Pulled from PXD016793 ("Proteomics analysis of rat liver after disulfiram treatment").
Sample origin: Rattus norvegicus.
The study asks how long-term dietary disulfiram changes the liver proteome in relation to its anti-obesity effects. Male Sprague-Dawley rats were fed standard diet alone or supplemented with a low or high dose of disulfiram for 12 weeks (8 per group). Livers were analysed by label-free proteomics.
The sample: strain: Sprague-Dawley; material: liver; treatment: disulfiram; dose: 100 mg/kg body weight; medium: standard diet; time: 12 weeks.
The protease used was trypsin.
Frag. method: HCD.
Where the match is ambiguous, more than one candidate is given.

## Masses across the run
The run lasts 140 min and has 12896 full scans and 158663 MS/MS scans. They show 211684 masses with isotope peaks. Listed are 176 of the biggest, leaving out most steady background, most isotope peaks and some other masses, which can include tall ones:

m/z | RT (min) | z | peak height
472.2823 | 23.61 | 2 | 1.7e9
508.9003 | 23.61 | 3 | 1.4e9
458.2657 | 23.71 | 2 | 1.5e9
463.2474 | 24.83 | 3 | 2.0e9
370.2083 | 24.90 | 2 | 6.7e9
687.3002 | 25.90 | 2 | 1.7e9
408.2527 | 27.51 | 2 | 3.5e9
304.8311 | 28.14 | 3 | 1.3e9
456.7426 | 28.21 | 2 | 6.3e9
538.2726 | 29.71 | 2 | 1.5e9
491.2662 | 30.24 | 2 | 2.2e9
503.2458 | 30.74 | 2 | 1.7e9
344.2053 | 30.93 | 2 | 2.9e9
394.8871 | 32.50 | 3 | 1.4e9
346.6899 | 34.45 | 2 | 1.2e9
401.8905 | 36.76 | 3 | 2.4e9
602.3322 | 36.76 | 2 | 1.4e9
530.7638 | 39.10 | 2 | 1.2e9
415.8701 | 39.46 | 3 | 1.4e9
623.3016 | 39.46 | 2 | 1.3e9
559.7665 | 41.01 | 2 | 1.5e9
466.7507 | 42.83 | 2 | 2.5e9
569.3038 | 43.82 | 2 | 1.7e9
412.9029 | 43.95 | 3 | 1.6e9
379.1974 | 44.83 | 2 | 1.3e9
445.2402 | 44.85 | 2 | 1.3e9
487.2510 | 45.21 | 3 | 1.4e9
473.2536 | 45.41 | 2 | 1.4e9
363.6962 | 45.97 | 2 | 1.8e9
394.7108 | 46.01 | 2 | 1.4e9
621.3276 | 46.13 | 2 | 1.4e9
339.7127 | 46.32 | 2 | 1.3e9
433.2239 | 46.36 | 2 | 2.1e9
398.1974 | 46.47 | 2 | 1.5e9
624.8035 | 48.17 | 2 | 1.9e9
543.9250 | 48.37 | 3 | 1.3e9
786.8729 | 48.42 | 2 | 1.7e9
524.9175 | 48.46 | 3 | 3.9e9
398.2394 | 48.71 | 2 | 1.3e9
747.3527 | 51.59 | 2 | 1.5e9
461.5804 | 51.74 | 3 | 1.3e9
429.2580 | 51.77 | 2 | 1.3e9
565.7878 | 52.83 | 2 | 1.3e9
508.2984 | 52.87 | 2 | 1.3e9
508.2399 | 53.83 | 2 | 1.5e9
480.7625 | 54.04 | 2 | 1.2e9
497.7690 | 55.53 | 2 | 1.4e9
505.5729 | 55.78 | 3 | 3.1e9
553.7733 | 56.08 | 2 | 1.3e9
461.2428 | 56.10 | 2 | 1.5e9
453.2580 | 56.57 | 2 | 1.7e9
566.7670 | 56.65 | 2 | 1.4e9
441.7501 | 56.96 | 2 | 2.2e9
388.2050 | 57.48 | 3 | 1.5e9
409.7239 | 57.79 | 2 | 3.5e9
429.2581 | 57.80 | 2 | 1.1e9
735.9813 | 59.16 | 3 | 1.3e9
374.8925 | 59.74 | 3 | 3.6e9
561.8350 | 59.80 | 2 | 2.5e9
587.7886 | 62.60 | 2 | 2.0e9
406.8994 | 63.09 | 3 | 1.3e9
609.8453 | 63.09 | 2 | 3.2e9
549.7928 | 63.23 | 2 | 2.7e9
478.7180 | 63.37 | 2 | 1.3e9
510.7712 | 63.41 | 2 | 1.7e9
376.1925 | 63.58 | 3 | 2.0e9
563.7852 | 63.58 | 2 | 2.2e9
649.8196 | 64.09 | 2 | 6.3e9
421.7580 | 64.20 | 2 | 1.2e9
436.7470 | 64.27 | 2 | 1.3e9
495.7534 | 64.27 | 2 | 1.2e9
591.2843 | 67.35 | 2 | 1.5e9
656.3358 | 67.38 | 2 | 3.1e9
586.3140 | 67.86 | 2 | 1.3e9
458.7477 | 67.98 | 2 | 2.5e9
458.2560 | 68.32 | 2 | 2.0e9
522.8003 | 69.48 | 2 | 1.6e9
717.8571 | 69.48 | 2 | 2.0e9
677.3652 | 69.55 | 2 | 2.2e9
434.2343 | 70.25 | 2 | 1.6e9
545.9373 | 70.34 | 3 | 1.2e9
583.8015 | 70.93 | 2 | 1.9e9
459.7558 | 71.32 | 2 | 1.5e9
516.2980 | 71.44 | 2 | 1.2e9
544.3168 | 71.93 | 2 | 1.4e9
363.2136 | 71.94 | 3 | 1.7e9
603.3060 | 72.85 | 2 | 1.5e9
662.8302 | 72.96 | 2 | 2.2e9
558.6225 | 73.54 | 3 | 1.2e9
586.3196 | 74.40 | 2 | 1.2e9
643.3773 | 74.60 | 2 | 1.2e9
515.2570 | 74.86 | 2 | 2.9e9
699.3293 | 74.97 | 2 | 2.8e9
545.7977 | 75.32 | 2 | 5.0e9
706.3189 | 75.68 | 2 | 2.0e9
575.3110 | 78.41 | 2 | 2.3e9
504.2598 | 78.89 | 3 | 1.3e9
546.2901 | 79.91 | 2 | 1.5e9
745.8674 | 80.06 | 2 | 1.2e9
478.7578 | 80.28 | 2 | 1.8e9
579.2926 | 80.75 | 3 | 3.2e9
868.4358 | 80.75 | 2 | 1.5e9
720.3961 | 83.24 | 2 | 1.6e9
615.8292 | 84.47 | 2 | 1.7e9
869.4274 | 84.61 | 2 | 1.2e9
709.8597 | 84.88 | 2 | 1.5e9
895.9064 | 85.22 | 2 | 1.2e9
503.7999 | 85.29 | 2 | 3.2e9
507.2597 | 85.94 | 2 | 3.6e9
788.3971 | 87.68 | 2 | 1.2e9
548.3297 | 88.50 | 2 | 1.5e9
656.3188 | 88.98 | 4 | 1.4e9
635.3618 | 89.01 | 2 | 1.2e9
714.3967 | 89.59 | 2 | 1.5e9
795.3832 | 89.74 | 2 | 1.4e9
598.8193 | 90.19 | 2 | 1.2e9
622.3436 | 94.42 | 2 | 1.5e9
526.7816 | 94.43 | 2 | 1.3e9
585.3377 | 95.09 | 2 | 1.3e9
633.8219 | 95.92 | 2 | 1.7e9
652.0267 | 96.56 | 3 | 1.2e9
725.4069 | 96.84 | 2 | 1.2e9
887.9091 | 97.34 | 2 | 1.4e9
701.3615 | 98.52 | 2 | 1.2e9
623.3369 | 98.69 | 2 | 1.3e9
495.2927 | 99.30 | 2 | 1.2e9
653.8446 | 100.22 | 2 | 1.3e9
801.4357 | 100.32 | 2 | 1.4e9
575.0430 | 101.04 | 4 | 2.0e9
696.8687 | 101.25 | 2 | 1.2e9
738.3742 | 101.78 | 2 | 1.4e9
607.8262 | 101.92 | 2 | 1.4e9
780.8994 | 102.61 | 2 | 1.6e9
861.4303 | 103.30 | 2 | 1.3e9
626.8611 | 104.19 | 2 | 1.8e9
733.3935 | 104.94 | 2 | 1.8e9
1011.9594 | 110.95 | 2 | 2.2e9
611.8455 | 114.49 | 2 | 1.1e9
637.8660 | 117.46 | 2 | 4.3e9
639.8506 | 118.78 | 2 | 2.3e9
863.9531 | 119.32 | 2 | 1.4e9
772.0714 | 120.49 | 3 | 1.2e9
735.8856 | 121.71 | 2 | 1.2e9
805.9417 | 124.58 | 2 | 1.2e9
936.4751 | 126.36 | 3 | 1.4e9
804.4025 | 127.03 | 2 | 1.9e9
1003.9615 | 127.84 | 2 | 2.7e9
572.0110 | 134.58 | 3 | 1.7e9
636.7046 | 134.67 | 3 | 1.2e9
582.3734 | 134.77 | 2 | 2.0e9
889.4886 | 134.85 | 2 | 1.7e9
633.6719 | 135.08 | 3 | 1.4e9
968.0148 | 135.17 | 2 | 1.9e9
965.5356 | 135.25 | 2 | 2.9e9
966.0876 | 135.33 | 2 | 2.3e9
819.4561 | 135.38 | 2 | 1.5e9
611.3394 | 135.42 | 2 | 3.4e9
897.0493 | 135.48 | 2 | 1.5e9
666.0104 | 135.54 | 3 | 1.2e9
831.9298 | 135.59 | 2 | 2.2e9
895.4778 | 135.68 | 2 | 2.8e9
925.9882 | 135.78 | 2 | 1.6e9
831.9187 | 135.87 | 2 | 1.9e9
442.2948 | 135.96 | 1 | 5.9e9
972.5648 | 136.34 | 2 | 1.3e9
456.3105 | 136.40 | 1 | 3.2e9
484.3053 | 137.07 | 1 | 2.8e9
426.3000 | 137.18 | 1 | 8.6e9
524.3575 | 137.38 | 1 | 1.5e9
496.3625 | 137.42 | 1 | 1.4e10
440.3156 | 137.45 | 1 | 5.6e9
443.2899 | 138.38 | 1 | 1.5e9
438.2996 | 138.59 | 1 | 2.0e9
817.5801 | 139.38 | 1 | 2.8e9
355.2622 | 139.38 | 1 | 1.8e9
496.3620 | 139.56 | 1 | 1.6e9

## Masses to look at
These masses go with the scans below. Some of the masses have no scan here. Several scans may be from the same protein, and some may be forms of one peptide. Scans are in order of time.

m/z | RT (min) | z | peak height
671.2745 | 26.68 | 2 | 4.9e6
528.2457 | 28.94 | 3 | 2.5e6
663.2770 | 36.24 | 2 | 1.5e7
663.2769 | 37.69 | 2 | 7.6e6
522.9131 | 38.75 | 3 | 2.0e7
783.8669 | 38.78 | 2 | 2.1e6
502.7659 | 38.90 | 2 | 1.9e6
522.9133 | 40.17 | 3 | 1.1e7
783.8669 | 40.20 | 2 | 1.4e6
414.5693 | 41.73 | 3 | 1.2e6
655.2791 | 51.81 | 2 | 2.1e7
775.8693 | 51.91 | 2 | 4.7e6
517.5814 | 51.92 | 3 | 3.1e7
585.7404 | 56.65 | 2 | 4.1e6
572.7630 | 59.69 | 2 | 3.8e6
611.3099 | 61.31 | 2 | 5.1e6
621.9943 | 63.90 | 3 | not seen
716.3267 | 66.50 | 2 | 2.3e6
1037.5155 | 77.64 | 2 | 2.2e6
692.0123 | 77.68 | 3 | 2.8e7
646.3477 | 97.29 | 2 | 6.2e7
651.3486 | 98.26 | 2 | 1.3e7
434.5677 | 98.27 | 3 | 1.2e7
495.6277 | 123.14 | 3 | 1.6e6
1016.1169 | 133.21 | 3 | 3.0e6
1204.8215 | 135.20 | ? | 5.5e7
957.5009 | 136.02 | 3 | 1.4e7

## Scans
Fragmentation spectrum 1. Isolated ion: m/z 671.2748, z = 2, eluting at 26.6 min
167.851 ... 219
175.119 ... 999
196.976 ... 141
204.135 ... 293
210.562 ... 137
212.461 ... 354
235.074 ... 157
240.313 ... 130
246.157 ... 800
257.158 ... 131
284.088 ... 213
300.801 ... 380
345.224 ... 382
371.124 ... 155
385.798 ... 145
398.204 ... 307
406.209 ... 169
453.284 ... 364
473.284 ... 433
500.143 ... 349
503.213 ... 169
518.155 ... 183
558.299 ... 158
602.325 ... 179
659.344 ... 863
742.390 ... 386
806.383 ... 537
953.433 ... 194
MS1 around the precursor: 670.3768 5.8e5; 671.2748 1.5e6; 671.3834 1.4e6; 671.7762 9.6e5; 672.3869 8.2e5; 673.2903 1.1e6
Ions assigned:
y(1): 175.119
int SM(+15.99): 235.074
y(2): 246.157
b(3)-18: 284.088
y(3): 345.224
b(4)-18: 371.124
y(4): 473.284
b(5)-18: 518.155
y(5): 602.325
y(6): 659.344
y(7): 806.383
Putative peptide: EGDSM(+15.99)M(+15.99)GEQVAR
ID confidence: 0.99
Source protein: Prostaglandin reductase 1 (Ptgr1, P97584)

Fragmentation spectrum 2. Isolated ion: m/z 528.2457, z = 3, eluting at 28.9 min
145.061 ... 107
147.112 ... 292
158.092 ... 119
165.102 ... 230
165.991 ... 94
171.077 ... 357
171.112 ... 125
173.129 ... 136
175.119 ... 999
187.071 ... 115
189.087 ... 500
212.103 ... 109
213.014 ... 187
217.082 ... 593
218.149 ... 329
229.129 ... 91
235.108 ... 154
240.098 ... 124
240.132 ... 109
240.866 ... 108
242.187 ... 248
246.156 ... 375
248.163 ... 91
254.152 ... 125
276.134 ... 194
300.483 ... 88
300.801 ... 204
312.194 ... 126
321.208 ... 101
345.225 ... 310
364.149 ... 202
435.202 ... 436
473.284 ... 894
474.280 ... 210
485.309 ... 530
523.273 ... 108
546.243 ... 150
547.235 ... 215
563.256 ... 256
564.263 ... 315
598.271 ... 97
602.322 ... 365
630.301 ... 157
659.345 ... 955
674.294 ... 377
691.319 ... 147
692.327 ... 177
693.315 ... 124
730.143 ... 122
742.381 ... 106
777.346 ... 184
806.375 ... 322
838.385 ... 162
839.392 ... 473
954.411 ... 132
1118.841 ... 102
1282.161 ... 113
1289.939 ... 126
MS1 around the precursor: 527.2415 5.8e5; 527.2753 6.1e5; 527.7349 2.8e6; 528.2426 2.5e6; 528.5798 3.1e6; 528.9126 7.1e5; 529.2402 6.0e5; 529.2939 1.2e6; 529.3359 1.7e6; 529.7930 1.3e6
Relative to scan 1, the neutral mass is about 241.18 Da heavier. Recurring here: that scan's y(1), y(2), y(3), y(4), y(5), y(6) and y(7).
Ions assigned:
y(1)-17: 158.092
y(1): 175.119
y(2)-17: 229.129
b(2): 242.187
y(2): 246.156
y(3): 345.225
y(4): 473.284
y(5): 602.322
b(6): 630.301
y(6): 659.345
y(7)-64: 742.381
b(7): 777.346
y(7): 806.375
Putative peptide: LKEGDSM(+15.99)M(+15.99)GEQVAR
ID confidence: 0.99
Source protein: Prostaglandin reductase 1 (Ptgr1, P97584)
Apparently also in the isolation window: TDFQQGC(+57.02)AK/2 at m/z 527.73, with y(1) 147.112, b(2) 217.082, y(2) 218.149, b(3) 364.149, y(4) 435.202, y(5) 563.256, y(6) 691.319, y(7) 838.385

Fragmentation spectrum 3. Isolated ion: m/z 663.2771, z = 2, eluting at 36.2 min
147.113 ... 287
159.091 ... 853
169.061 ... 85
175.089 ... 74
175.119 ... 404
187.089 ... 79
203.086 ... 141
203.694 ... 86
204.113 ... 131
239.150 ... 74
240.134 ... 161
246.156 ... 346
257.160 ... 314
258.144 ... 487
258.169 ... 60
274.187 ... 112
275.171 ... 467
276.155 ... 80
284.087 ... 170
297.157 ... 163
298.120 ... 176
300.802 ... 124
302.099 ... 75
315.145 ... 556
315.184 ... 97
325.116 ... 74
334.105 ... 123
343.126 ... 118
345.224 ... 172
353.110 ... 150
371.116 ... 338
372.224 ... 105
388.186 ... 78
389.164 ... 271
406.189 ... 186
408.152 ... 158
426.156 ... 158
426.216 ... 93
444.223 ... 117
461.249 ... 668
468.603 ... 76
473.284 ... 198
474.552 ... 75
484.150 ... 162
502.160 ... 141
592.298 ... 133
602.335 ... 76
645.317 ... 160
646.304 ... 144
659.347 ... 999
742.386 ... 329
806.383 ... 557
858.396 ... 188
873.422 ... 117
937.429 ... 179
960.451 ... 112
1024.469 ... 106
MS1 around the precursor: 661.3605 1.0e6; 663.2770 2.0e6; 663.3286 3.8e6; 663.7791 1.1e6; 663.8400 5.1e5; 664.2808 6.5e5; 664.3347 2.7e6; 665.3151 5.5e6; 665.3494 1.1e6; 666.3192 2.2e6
Compared with scan 1, this peptide measures about 16.00 Da lighter. The peaks in common include that scan's y(1), y(2), y(3), y(4), y(5), y(6) and y(7).
Ions assigned:
b(2)-18: 169.061
y(1): 175.119
y(2): 246.156
b(3)-18: 284.087
b(3): 302.099
int DSM: 334.105
y(3): 345.224
b(4)-18: 371.116
y(4): 473.284
b(5)-18: 502.160
y(5): 602.335
y(6): 659.347
y(7)-64: 742.386
y(7): 806.383
y(8)-64: 873.422
y(8): 937.429
y(9): 1024.469
Putative peptide: EGDSMM(+15.99)GEQVAR
ID confidence: 0.99
Source protein: Prostaglandin reductase 1 (Ptgr1, P97584)

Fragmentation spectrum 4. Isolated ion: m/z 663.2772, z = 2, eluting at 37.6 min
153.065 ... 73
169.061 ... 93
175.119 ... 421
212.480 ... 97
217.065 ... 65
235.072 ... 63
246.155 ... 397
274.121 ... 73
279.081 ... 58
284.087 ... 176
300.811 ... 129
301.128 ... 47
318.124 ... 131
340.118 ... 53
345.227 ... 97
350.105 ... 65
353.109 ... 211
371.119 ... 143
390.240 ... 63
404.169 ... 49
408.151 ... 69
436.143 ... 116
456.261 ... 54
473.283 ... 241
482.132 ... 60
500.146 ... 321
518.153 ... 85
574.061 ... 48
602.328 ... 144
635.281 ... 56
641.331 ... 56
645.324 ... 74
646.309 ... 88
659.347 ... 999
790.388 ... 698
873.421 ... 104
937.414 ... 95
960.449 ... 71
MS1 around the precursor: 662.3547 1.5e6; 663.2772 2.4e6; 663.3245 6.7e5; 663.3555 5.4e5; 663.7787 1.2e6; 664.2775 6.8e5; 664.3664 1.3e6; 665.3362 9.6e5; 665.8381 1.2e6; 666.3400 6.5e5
Same precursor as scan 3. A modification may sit on another residue here, which would move the fragments between the two sites. Shared peaks include scan 3's y(1), y(2), y(3), y(4), y(5), y(6) and y(8).
Ions assigned:
b(2)-18: 169.061
y(1): 175.119
y(2): 246.155
int M(+15.99)M: 279.081
b(3)-18: 284.087
y(3): 345.227
b(4)-18: 371.119
y(4)-17: 456.261
y(4): 473.283
b(5)-18: 518.153
y(5): 602.328
y(6)-18: 641.331
y(6): 659.347
y(7): 790.388
y(8)-64: 873.421
y(8): 937.414
Putative peptide: EGDSM(+15.99)MGEQVAR
ID confidence: 0.99
Source protein: Prostaglandin reductase 1 (Ptgr1, P97584)

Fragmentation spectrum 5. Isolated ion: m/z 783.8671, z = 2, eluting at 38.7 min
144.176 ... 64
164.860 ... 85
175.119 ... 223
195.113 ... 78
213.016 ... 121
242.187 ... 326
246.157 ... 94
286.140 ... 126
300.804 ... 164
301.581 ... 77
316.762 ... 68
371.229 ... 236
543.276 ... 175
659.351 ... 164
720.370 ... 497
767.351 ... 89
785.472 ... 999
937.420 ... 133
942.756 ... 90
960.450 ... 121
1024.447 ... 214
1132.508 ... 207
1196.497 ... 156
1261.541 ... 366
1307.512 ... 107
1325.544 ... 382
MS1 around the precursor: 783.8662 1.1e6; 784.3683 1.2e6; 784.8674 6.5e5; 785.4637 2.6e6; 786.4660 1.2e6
Relative to scan 2, the neutral mass is about 16.00 Da lighter. The peaks in common include scan 2's b(2), y(1), y(2) and y(6).
Ions assigned:
y(1): 175.119
b(2): 242.187
y(2): 246.157
b(3): 371.229
b(5): 543.276
y(6): 659.351
y(8): 937.420
y(9)-64: 960.450
y(9): 1024.447
y(11)-64: 1132.508
y(11): 1196.497
y(12)-64: 1261.541
y(12)-18: 1307.512
y(12): 1325.544
Putative peptide: LKEGDSMM(+15.99)GEQVAR
ID confidence: 0.60
Next best: LKEGDSM(+15.99)MGEQVAR, probability 0.40
These differ only in where the modification sits.
Source protein: Prostaglandin reductase 1 (Ptgr1, P97584)

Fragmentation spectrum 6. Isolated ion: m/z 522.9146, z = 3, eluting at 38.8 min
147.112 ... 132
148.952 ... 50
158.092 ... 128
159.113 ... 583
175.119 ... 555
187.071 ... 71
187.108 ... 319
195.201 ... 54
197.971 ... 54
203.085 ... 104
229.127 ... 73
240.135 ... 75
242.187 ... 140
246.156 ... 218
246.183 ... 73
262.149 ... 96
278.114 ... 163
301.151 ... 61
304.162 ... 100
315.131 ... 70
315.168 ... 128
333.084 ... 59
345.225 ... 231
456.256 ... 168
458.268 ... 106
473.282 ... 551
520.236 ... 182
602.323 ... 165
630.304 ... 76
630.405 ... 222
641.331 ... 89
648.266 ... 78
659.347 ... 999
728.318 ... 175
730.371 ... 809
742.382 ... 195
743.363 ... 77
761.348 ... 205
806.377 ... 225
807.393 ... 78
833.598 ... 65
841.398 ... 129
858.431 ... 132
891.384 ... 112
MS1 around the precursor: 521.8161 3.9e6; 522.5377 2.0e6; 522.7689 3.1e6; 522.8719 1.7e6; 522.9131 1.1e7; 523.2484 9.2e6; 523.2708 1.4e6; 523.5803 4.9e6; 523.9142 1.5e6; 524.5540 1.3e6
Against scan 2, the neutral mass is about 15.99 Da lighter. The peaks in common include that scan's b(6), y(1), y(2), y(3), y(4), y(5), y(6) and y(7). Moved by the same mass: that scan's b(7) to 761.348.
Ions assigned:
y(1)-17: 158.092
y(1): 175.119
int EG: 187.071
y(2)-17: 229.127
b(2): 242.187
y(2): 246.156
int GEQ: 315.131
y(3): 345.225
y(4)-17: 456.256
y(4): 473.282
y(5): 602.323
b(6): 630.304
y(6)-18: 641.331
y(6): 659.347
y(7)-64: 742.382
b(7): 761.348
y(7): 806.377
Putative peptide: LKEGDSMM(+15.99)GEQVAR
ID confidence: 0.99
Source protein: Prostaglandin reductase 1 (Ptgr1, P97584)
Apparently also in the isolation window: SVQPISEER/2 at m/z 522.77, with b(2) 187.108, y(2) 304.162, b(3) 315.168, y(4) 520.236, y(6) 730.371, y(7) 858.431

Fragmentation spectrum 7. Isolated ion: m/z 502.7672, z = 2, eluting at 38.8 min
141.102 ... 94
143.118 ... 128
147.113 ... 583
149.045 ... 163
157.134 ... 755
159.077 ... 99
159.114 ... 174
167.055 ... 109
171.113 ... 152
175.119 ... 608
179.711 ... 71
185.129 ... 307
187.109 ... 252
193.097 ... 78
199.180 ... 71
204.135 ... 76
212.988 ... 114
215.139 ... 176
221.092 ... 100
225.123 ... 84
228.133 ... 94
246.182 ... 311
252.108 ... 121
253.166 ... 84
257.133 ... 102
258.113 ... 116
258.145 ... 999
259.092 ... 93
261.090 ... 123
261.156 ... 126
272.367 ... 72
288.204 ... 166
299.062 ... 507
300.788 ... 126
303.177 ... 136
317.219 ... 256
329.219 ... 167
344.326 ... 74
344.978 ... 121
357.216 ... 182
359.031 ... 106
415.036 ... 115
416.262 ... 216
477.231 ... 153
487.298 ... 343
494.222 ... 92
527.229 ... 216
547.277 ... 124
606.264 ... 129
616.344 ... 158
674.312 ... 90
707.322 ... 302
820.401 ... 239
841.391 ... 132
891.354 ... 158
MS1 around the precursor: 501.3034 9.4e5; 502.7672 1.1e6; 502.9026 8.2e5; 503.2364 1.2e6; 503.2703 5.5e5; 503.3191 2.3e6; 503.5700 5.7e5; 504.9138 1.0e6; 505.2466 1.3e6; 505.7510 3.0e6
Ions assigned:
y(1): 147.113
a(2): 157.134
b(2): 185.129
y(2): 261.156
y(4): 477.231
y(6): 707.322
y(7): 820.401
b(8)-17: 841.391
Putative peptide: AILTESENK
ID confidence: 0.99
Source protein: Golgin subfamily A member 4 (Golga4, Q5U4E6)

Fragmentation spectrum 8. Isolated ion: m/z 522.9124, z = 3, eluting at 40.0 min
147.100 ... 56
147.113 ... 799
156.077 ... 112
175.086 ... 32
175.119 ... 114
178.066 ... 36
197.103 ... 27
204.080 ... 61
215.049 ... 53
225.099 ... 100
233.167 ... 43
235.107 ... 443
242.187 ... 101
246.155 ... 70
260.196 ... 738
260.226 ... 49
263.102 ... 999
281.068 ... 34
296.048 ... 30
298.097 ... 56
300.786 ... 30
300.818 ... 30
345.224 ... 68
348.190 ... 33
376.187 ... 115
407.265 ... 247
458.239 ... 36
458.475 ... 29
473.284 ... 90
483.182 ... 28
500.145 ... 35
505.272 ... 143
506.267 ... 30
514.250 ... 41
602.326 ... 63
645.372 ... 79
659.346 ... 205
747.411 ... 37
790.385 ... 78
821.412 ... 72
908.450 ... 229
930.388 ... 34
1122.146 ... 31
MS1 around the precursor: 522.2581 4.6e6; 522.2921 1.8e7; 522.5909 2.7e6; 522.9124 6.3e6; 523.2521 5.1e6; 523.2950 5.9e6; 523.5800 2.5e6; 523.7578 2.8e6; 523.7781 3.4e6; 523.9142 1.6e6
Same precursor as scan 6. A modification may sit on another residue here, which would move the fragments between the two sites. Recurring here: that scan's b(2), y(1), y(2), y(3), y(4), y(5) and y(6).
Ions assigned:
y(1): 175.119
b(2): 242.187
y(2): 246.155
y(3): 345.224
y(4): 473.284
y(5): 602.326
y(6): 659.346
y(7): 790.385
Putative peptide: LKEGDSM(+15.99)MGEQVAR
ID confidence: 0.85
Source protein: Prostaglandin reductase 1 (Ptgr1, P97584)

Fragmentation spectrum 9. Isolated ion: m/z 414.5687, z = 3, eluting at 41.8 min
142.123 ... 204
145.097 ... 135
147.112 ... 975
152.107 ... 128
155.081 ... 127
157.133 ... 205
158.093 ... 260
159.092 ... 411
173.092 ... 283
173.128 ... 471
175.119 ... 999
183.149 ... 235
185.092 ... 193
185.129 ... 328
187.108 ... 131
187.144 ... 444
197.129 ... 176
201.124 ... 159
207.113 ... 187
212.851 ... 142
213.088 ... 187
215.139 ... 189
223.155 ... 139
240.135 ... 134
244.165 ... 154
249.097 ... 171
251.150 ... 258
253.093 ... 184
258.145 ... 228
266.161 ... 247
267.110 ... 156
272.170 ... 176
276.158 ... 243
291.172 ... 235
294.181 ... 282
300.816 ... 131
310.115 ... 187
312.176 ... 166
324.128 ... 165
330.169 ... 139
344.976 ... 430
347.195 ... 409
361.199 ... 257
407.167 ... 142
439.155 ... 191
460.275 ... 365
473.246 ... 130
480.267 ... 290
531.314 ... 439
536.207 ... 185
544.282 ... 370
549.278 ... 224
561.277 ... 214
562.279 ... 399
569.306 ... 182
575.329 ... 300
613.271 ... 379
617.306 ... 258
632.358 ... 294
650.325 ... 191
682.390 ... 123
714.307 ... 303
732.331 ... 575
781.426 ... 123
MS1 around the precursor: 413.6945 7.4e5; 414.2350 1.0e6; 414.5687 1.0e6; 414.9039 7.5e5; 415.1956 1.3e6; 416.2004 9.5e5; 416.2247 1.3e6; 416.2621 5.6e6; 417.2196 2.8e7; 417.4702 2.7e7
Ions assigned:
y(1): 147.112
y(2)-18: 258.145
b(2): 266.161
y(2): 276.158
y(3)-17: 330.169
y(3): 347.195
y(4): 460.275
y(5): 531.314
y(6): 632.358
b(7): 781.426
Putative peptide: HKTELTALAEK selected as M+1
ID confidence: 0.99
Source protein: Golgin subfamily A member 4 (Golga4, Q5U4E6)

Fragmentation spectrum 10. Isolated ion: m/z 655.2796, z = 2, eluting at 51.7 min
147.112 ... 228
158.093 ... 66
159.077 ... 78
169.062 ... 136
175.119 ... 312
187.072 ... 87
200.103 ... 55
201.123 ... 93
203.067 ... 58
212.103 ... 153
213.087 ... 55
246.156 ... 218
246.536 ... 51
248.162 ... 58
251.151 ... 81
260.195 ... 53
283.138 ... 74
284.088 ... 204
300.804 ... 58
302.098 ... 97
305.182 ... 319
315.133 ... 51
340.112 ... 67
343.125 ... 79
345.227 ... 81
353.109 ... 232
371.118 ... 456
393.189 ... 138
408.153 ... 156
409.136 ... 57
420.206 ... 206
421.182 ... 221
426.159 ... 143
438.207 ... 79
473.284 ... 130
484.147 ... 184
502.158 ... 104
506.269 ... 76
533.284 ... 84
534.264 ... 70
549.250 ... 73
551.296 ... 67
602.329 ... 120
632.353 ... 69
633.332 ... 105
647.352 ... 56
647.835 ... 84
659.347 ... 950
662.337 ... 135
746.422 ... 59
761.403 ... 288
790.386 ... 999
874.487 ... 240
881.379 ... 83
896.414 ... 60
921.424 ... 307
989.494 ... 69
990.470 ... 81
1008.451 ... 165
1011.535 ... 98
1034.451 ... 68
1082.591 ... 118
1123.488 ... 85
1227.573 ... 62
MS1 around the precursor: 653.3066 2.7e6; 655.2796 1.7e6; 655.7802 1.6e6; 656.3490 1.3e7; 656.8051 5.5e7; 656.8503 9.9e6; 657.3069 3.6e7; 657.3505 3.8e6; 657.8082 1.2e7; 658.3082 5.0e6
Against scan 3, the neutral mass is about 16.00 Da lighter. The peaks in common include scan 3's b(3), y(1), y(2), y(3), y(4), y(5) and y(6). Moved by the same mass: scan 3's y(7) to 790.386, y(8) to 921.424, y(9) to 1008.451.
Ions assigned:
y(1)-17: 158.093
a(2): 159.077
b(2)-18: 169.062
y(1): 175.119
b(2): 187.072
int DS: 203.067
y(2): 246.156
b(3)-18: 284.088
b(3): 302.098
int GEQ: 315.133
y(3): 345.227
b(4)-18: 371.118
y(4): 473.284
b(5)-18: 502.158
y(5): 602.329
y(6): 659.347
y(7): 790.386
y(8): 921.424
y(9): 1008.451
y(10): 1123.488
Putative peptide: EGDSMMGEQVAR
ID confidence: 0.99
Source protein: Prostaglandin reductase 1 (Ptgr1, P97584)

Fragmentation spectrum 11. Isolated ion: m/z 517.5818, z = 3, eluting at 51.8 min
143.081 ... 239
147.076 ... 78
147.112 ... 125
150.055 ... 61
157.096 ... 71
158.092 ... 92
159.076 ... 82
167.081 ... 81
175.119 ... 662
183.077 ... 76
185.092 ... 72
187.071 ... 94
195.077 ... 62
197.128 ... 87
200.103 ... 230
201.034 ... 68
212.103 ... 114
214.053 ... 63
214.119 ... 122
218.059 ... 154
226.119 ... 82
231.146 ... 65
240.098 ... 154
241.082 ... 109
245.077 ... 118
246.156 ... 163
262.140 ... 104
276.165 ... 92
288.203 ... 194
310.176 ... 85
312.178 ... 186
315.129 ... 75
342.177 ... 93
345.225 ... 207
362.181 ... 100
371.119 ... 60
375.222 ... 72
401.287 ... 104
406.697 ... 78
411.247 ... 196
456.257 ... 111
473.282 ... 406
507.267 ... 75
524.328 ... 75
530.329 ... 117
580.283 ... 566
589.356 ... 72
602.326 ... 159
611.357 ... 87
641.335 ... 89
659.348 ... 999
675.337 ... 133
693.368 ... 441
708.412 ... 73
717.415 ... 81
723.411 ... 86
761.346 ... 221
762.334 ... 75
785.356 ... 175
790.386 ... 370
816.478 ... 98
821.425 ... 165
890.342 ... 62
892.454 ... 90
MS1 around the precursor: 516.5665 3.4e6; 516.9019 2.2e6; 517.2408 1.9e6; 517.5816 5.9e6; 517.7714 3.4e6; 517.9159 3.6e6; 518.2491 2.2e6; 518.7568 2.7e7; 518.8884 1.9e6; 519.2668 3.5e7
Relative to scan 8, the neutral mass is about 15.99 Da lighter. Shared peaks include that scan's y(1), y(2), y(3), y(4), y(5), y(6) and y(7).
Ions assigned:
y(1)-17: 158.092
y(1): 175.119
y(2): 246.156
int GEQ: 315.129
y(3): 345.225
y(4)-17: 456.257
y(4): 473.282
y(5): 602.326
y(6)-18: 641.335
y(6): 659.348
b(7): 761.346
y(7): 790.386
Putative peptide: LKEGDSMMGEQVAR
ID confidence: 0.99
Source protein: Prostaglandin reductase 1 (Ptgr1, P97584)

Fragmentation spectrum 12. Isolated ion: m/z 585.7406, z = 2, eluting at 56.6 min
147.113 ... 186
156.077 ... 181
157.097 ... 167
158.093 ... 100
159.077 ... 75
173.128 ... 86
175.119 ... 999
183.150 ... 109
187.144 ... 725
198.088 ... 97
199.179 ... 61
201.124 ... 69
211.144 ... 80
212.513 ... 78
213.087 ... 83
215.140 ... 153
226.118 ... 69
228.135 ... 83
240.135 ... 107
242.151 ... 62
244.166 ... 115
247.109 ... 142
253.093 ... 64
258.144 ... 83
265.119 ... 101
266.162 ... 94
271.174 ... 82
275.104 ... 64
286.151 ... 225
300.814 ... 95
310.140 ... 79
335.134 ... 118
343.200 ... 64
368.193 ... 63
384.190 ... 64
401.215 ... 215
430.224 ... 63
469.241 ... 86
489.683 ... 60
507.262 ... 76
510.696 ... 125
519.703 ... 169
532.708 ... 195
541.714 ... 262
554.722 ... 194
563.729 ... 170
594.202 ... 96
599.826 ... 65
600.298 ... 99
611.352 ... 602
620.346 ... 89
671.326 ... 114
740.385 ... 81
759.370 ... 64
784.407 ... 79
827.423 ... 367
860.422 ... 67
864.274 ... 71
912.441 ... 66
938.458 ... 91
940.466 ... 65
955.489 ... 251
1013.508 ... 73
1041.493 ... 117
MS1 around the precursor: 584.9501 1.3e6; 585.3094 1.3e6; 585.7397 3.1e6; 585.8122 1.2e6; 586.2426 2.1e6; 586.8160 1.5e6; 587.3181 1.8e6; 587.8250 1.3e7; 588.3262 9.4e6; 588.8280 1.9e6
Ions assigned: none made
Putative peptide: unknown

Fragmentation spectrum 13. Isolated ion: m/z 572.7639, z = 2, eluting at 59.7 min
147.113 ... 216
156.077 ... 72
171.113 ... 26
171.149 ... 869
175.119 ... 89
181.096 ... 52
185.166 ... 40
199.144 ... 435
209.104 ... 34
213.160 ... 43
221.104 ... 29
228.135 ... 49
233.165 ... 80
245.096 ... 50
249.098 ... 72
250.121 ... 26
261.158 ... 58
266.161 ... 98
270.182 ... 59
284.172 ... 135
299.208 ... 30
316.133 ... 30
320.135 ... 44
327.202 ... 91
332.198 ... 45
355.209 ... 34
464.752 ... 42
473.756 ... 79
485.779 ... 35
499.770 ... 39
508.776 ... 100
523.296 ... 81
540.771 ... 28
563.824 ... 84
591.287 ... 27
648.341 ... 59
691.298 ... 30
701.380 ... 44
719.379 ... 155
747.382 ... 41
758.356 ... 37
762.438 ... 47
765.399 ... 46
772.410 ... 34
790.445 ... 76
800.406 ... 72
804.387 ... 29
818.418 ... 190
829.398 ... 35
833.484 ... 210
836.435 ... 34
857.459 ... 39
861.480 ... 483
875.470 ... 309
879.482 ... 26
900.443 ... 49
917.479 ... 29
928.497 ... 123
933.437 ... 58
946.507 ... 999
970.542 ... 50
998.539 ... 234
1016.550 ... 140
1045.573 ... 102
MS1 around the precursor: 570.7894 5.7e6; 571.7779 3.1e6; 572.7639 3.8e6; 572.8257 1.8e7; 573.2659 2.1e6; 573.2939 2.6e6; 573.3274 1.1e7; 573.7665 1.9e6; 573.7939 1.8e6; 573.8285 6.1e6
Ions assigned:
y(1): 147.113
b(2)-64: 181.096
b(2): 245.096
b(3): 316.133
y(6): 758.356
y(7): 829.398
y(8): 900.443
Putative peptide: M(+15.99)PAAFMGM(+31.99)LK
ID confidence: 0.15
Next best: M(+15.99)PAAFM(+31.99)GMLK, probability 0.10
These differ only in where the modification sits.
Source protein: Prostaglandin reductase 1 (Ptgr1, P97584), if the peptide is right

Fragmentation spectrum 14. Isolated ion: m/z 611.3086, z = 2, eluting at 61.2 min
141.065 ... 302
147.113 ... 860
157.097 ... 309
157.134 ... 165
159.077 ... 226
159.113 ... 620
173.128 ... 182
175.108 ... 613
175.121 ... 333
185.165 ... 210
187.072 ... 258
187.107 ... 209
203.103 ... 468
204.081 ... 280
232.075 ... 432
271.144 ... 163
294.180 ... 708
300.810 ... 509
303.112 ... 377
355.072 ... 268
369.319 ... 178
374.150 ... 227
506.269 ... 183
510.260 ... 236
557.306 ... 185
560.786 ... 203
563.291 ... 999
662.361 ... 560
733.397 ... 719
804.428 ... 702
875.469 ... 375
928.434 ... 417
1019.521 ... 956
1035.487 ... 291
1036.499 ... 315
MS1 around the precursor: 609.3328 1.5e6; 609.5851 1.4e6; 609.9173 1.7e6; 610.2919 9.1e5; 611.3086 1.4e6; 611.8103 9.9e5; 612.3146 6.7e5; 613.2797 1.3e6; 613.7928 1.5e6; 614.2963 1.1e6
Ions assigned:
a(2): 159.113
y(1): 175.121
b(2): 187.107
int C(+57.02)AA: 303.112
int C(+57.02)AAA: 374.150
y(4): 506.269
y(5): 563.291
y(6): 662.361
y(7): 733.397
y(8): 804.428
y(9): 875.469
y(10): 1035.487
y(10) iso1: 1036.499
Putative peptide: SVC(+57.02)AAAVGAPYR
ID confidence: 0.99
Source protein: Golgin subfamily A member 4 (Golga4, Q5U4E6)

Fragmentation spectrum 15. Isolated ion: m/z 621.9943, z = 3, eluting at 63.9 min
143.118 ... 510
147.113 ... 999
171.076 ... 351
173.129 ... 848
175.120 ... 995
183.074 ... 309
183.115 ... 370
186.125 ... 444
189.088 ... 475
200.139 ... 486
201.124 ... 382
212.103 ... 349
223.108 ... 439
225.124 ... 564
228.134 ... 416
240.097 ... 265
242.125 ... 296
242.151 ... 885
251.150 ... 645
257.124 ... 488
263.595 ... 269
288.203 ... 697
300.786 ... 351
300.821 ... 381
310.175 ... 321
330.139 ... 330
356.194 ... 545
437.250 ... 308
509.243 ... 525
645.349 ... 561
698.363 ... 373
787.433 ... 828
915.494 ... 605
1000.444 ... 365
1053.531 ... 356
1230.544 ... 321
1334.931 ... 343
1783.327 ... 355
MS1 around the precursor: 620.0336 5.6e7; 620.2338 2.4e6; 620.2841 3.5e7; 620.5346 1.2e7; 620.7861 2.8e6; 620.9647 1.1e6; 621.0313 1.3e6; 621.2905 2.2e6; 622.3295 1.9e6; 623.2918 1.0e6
Ions assigned:
y(1): 175.120
b(2)-17: 225.124
b(2): 242.151
y(2): 288.203
b(3): 356.194
y(7): 787.433
y(8): 915.494
Putative peptide: LQNLSQQHQAAVEELR
ID confidence: 0.99
Source protein: Golgin subfamily A member 4 (Golga4, Q5U4E6)

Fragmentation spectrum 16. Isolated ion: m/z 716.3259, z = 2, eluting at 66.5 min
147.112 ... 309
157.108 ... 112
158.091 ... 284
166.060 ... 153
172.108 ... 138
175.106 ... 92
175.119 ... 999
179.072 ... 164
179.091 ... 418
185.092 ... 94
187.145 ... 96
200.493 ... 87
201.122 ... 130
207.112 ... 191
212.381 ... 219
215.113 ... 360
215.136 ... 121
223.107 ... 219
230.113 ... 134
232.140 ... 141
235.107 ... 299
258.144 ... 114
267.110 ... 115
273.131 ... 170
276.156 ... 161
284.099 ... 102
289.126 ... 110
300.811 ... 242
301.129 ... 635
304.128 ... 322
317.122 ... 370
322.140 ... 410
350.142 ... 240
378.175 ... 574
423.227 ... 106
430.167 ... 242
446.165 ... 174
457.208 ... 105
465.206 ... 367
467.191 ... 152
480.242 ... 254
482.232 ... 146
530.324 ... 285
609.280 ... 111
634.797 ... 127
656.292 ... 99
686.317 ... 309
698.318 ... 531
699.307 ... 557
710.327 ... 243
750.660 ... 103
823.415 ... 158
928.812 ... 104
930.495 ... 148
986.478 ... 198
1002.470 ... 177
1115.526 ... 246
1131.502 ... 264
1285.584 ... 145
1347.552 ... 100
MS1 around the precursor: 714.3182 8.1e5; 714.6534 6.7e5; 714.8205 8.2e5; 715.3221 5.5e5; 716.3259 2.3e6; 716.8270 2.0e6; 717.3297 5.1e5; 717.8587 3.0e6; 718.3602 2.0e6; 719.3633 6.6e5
Ions assigned:
y(1): 147.112
y(2)-18: 258.144
y(2): 276.156
a(2): 289.126
b(2): 317.122
y(3): 423.227
b(3): 446.165
y(4): 480.242
y(5): 609.280
y(10)^2: 634.797
y(6): 710.327
y(7): 823.415
y(8): 986.478
y(9): 1115.526
Putative peptide: YH(+15.99)EYITEGFEK
ID confidence: 0.65
Source protein: Prostaglandin reductase 1 (Ptgr1, P97584), if the peptide is right

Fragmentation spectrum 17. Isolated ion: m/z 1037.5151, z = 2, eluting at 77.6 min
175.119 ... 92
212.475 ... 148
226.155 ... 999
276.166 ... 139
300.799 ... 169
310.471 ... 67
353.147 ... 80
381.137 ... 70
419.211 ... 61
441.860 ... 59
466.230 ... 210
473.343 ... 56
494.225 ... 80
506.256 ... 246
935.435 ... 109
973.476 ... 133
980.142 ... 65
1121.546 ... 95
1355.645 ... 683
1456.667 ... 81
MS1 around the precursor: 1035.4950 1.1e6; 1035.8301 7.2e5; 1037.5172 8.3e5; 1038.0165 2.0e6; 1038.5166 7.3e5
Ions assigned:
y(1): 175.119
int PK: 226.155
y(2): 276.166
a(4): 353.147
b(4): 381.137
a(5): 466.230
b(5): 494.225
y(4): 506.256
y(8): 935.435
y(18)-17^2: 973.476
y(10): 1121.546
y(12): 1355.645
Putative peptide: (-17.03)-QDGPLPKPHSVSLNDTETR
ID confidence: 0.90
Source protein: Vesicle-associated membrane protein-associated protein A (Vapa, Q9Z270)

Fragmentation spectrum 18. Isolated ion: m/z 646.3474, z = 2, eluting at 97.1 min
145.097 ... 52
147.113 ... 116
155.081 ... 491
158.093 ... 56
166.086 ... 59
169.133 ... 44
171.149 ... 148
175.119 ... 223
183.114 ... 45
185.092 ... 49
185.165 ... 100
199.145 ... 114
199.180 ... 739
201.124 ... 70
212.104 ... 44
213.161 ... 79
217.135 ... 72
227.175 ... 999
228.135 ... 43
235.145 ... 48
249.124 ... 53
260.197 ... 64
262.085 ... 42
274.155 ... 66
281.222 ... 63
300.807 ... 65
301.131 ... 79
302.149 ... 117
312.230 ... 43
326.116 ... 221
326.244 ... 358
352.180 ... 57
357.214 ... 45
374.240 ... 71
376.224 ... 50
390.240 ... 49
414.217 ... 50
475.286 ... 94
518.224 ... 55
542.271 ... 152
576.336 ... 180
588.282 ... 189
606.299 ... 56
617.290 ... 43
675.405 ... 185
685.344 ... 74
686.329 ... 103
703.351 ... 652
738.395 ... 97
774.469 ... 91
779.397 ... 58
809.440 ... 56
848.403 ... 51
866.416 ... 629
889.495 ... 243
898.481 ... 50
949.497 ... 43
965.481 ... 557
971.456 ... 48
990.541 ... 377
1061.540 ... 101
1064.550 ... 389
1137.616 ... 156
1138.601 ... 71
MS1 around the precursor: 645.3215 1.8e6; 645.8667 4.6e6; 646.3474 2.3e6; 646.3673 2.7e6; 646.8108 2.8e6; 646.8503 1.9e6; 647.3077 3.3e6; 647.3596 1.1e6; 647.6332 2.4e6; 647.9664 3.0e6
Ions assigned:
y(1): 147.113
b(2): 155.081
y(2): 260.197
a(3): 274.155
b(3): 302.149
y(3)-17: 357.214
y(3): 374.240
y(4): 475.286
b(5): 518.224
y(5): 576.336
b(6): 617.290
y(6): 675.405
y(7): 774.469
y(8): 889.495
y(9): 990.541
y(10): 1137.616
Putative peptide: GPFTDVVTTNLK
ID confidence: 0.99
Source protein: Vesicle-associated membrane protein-associated protein A (Vapa, Q9Z270) (or a close relative)

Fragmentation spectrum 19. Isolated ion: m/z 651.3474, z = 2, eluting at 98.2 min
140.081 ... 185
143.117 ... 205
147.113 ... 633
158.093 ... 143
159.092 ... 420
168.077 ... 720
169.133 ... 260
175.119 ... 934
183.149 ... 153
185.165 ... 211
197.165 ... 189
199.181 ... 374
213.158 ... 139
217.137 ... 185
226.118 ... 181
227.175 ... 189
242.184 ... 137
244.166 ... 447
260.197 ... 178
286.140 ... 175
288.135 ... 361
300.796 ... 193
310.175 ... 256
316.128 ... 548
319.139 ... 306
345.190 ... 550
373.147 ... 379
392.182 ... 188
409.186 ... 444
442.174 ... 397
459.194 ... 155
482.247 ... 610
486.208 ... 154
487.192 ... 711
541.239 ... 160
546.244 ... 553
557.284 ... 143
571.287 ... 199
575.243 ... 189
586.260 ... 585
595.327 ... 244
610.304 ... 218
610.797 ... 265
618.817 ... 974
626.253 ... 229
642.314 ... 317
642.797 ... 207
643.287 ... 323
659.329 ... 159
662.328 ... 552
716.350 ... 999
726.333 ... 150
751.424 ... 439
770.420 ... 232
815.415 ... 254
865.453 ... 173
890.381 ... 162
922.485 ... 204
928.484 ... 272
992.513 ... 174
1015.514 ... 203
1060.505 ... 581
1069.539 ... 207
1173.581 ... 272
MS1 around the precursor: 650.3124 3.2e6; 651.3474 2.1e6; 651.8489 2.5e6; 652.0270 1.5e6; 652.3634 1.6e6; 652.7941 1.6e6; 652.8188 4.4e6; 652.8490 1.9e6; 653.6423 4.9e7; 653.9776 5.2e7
Ions assigned:
y(1): 147.113
b(2): 242.184
y(2): 310.175
y(4): 571.287
y(5): 642.314
b(9): 992.513
y(9): 1060.505
y(10): 1173.581
Putative peptide: KLGFDVAFNYK
ID confidence: 0.90
Source protein: Prostaglandin reductase 1 (Ptgr1, P97584)

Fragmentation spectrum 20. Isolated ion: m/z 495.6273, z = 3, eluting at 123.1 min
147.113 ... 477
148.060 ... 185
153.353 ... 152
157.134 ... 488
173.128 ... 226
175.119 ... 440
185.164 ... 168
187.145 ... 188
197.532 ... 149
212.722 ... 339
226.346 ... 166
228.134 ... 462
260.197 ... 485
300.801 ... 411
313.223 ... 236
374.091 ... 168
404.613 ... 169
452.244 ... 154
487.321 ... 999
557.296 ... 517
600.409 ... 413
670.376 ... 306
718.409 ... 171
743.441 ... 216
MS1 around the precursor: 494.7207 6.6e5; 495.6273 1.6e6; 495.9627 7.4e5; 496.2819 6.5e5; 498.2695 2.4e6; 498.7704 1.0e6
Ions assigned:
y(1): 147.113
a(2): 157.134
y(3)^2: 187.145
int LGG: 228.134
y(2): 260.197
b(3): 313.223
y(5): 487.321
b(5): 557.296
y(6): 600.409
b(6): 670.376
Putative peptide: ALKDEISQLGGLLK
ID confidence: 0.99
Source protein: Golgin subfamily A member 4 (Golga4, Q5U4E6)

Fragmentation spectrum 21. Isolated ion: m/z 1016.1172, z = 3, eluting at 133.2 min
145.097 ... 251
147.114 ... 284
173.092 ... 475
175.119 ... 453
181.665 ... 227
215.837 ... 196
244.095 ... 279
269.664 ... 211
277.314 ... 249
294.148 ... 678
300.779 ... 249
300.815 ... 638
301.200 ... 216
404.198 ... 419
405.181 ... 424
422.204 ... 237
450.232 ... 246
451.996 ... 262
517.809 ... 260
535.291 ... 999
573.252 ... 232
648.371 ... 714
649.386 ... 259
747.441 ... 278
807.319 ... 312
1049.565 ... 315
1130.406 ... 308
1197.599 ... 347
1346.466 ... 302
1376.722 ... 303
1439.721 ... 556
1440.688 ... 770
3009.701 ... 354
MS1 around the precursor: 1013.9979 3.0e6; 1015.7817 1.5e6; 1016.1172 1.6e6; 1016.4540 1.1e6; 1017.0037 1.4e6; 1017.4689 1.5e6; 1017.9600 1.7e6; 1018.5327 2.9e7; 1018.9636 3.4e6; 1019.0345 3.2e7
Ions assigned:
a(2): 145.097
y(1): 147.114
b(2): 173.092
int GGE: 244.095
y(2): 294.148
y(3)-18: 404.198
y(3)-17: 405.181
y(3): 422.204
y(4): 535.291
y(5): 648.371
y(6): 747.441
b(8): 807.319
y(9): 1049.565
b(10): 1130.406
y(13): 1439.721
Putative peptide: TASPDGYDC(+57.02)YFDNVGGEFSNTVILQM(+15.99)K selected as M+2
ID confidence: 0.90
Source protein: Prostaglandin reductase 1 (Ptgr1, P97584)

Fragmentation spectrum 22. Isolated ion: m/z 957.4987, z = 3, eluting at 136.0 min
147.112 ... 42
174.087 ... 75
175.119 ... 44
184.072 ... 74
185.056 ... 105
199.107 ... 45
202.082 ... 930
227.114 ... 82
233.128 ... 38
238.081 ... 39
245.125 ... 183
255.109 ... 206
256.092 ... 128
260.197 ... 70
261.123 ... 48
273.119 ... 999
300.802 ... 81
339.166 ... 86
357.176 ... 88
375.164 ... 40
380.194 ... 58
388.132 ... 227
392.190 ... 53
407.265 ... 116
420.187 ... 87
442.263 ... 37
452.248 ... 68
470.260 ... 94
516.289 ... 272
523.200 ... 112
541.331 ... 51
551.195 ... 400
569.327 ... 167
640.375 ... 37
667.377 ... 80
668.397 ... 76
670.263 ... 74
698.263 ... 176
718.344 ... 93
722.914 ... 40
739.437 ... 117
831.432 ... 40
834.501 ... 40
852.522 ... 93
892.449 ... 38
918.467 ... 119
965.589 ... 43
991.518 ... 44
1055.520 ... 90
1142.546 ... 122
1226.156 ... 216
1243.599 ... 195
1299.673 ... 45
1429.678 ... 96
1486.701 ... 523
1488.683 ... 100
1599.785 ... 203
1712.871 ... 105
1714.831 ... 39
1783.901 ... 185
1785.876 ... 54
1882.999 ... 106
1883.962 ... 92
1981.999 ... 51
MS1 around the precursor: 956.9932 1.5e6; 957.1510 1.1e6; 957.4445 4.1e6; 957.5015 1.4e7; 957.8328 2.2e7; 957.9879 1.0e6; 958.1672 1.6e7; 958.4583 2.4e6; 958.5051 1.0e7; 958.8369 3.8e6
Ions assigned:
a(2): 174.087
y(1): 175.119
b(2)-18: 184.072
b(2)-17: 185.056
int PT: 199.107
b(2): 202.082
a(3): 245.125
b(3)-18: 255.109
b(3)-17: 256.092
b(3): 273.119
int PTGT: 357.176
int WTS: 375.164
a(4): 392.190
b(4): 420.187
int PTGTI: 470.260
y(5): 516.289
int PTGTIV: 569.327
y(7): 718.344
y(8): 831.432
y(17)^2: 892.449
y(9): 918.467
y(19)^2: 991.518
y(10): 1055.520
y(11): 1142.546
y(24)^2: 1226.156
y(12): 1243.599
y(25)^2: 1299.673
y(13): 1429.678
y(14): 1486.701
y(15): 1599.785
y(16): 1712.871
y(17): 1783.901
y(18): 1882.999
Putative peptide: NSAFPTGTIVVALLGWTSHSISDGNGLR
ID confidence: 0.99
Source protein: Prostaglandin reductase 1 (Ptgr1, P97584)

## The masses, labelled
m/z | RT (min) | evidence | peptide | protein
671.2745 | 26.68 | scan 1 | EGDSM(+15.99)M(+15.99)GEQVAR | Ptgr1
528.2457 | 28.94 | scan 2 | LKEGDSM(+15.99)M(+15.99)GEQVAR | Ptgr1
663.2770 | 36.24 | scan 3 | EGDSMM(+15.99)GEQVAR | Ptgr1
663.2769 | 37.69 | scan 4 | EGDSM(+15.99)MGEQVAR | Ptgr1
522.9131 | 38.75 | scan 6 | LKEGDSMM(+15.99)GEQVAR | Ptgr1
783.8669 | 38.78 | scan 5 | LKEGDSMM(+15.99)GEQVAR (site uncertain) | Ptgr1
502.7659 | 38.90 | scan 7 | AILTESENK | Golga4
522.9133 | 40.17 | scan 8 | LKEGDSM(+15.99)MGEQVAR | Ptgr1
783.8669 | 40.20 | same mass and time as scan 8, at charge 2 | LKEGDSM(+15.99)MGEQVAR | Ptgr1
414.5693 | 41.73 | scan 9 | HKTELTALAEK selected as M+1 | Golga4
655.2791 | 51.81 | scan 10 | EGDSMMGEQVAR | Ptgr1
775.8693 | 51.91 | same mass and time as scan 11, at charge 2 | LKEGDSMMGEQVAR | Ptgr1
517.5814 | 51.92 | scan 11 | LKEGDSMMGEQVAR | Ptgr1
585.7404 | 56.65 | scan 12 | not assigned | -
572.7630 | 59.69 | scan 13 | M(+15.99)PAAFMGM(+31.99)LK (only a guess) | Ptgr1, if the peptide is right
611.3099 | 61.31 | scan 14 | SVC(+57.02)AAAVGAPYR | Golga4
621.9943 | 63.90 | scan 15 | LQNLSQQHQAAVEELR | Golga4
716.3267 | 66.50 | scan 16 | YH(+15.99)EYITEGFEK (uncertain) | Ptgr1, if the peptide is right
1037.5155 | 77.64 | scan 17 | (-17.03)-QDGPLPKPHSVSLNDTETR | Vapa
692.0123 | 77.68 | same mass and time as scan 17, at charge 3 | (-17.03)-QDGPLPKPHSVSLNDTETR | Vapa
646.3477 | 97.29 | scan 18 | GPFTDVVTTNLK | Vapa (or a close relative)
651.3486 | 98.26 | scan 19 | KLGFDVAFNYK | Ptgr1
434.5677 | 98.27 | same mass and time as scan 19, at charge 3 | KLGFDVAFNYK | Ptgr1
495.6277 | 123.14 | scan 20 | ALKDEISQLGGLLK | Golga4
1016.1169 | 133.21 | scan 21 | TASPDGYDC(+57.02)YFDNVGGEFSNTVILQM(+15.99)K selected as M+2 | Ptgr1
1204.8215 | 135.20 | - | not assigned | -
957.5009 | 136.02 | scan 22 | NSAFPTGTIVVALLGWTSHSISDGNGLR | Ptgr1

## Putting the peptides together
- Scans 1, 2, 3, 4, 5, 6, 8, 10, 11, 19, 21 and 22: 5 peptides of Prostaglandin reductase 1 (Ptgr1, P97584). These scans cover residues 57-70, 76-103, 184-194 and 205-231 of its 329 residues. Scans 13 and 16 may belong here too.
- Scans 7, 9, 14, 15 and 20: 5 peptides of Golgin subfamily A member 4 (Golga4, Q5U4E6). These scans cover residues 592-600, 647-657, 677-692, 799-812 and 2177-2188 of its 2259 residues.
- Scans 17 and 18: 2 peptides of Vesicle-associated membrane protein-associated protein A (Vapa, Q9Z270). These scans cover residues 27-38 and 155-173 of its 249 residues. 1 of the peptides could also come from a close relative.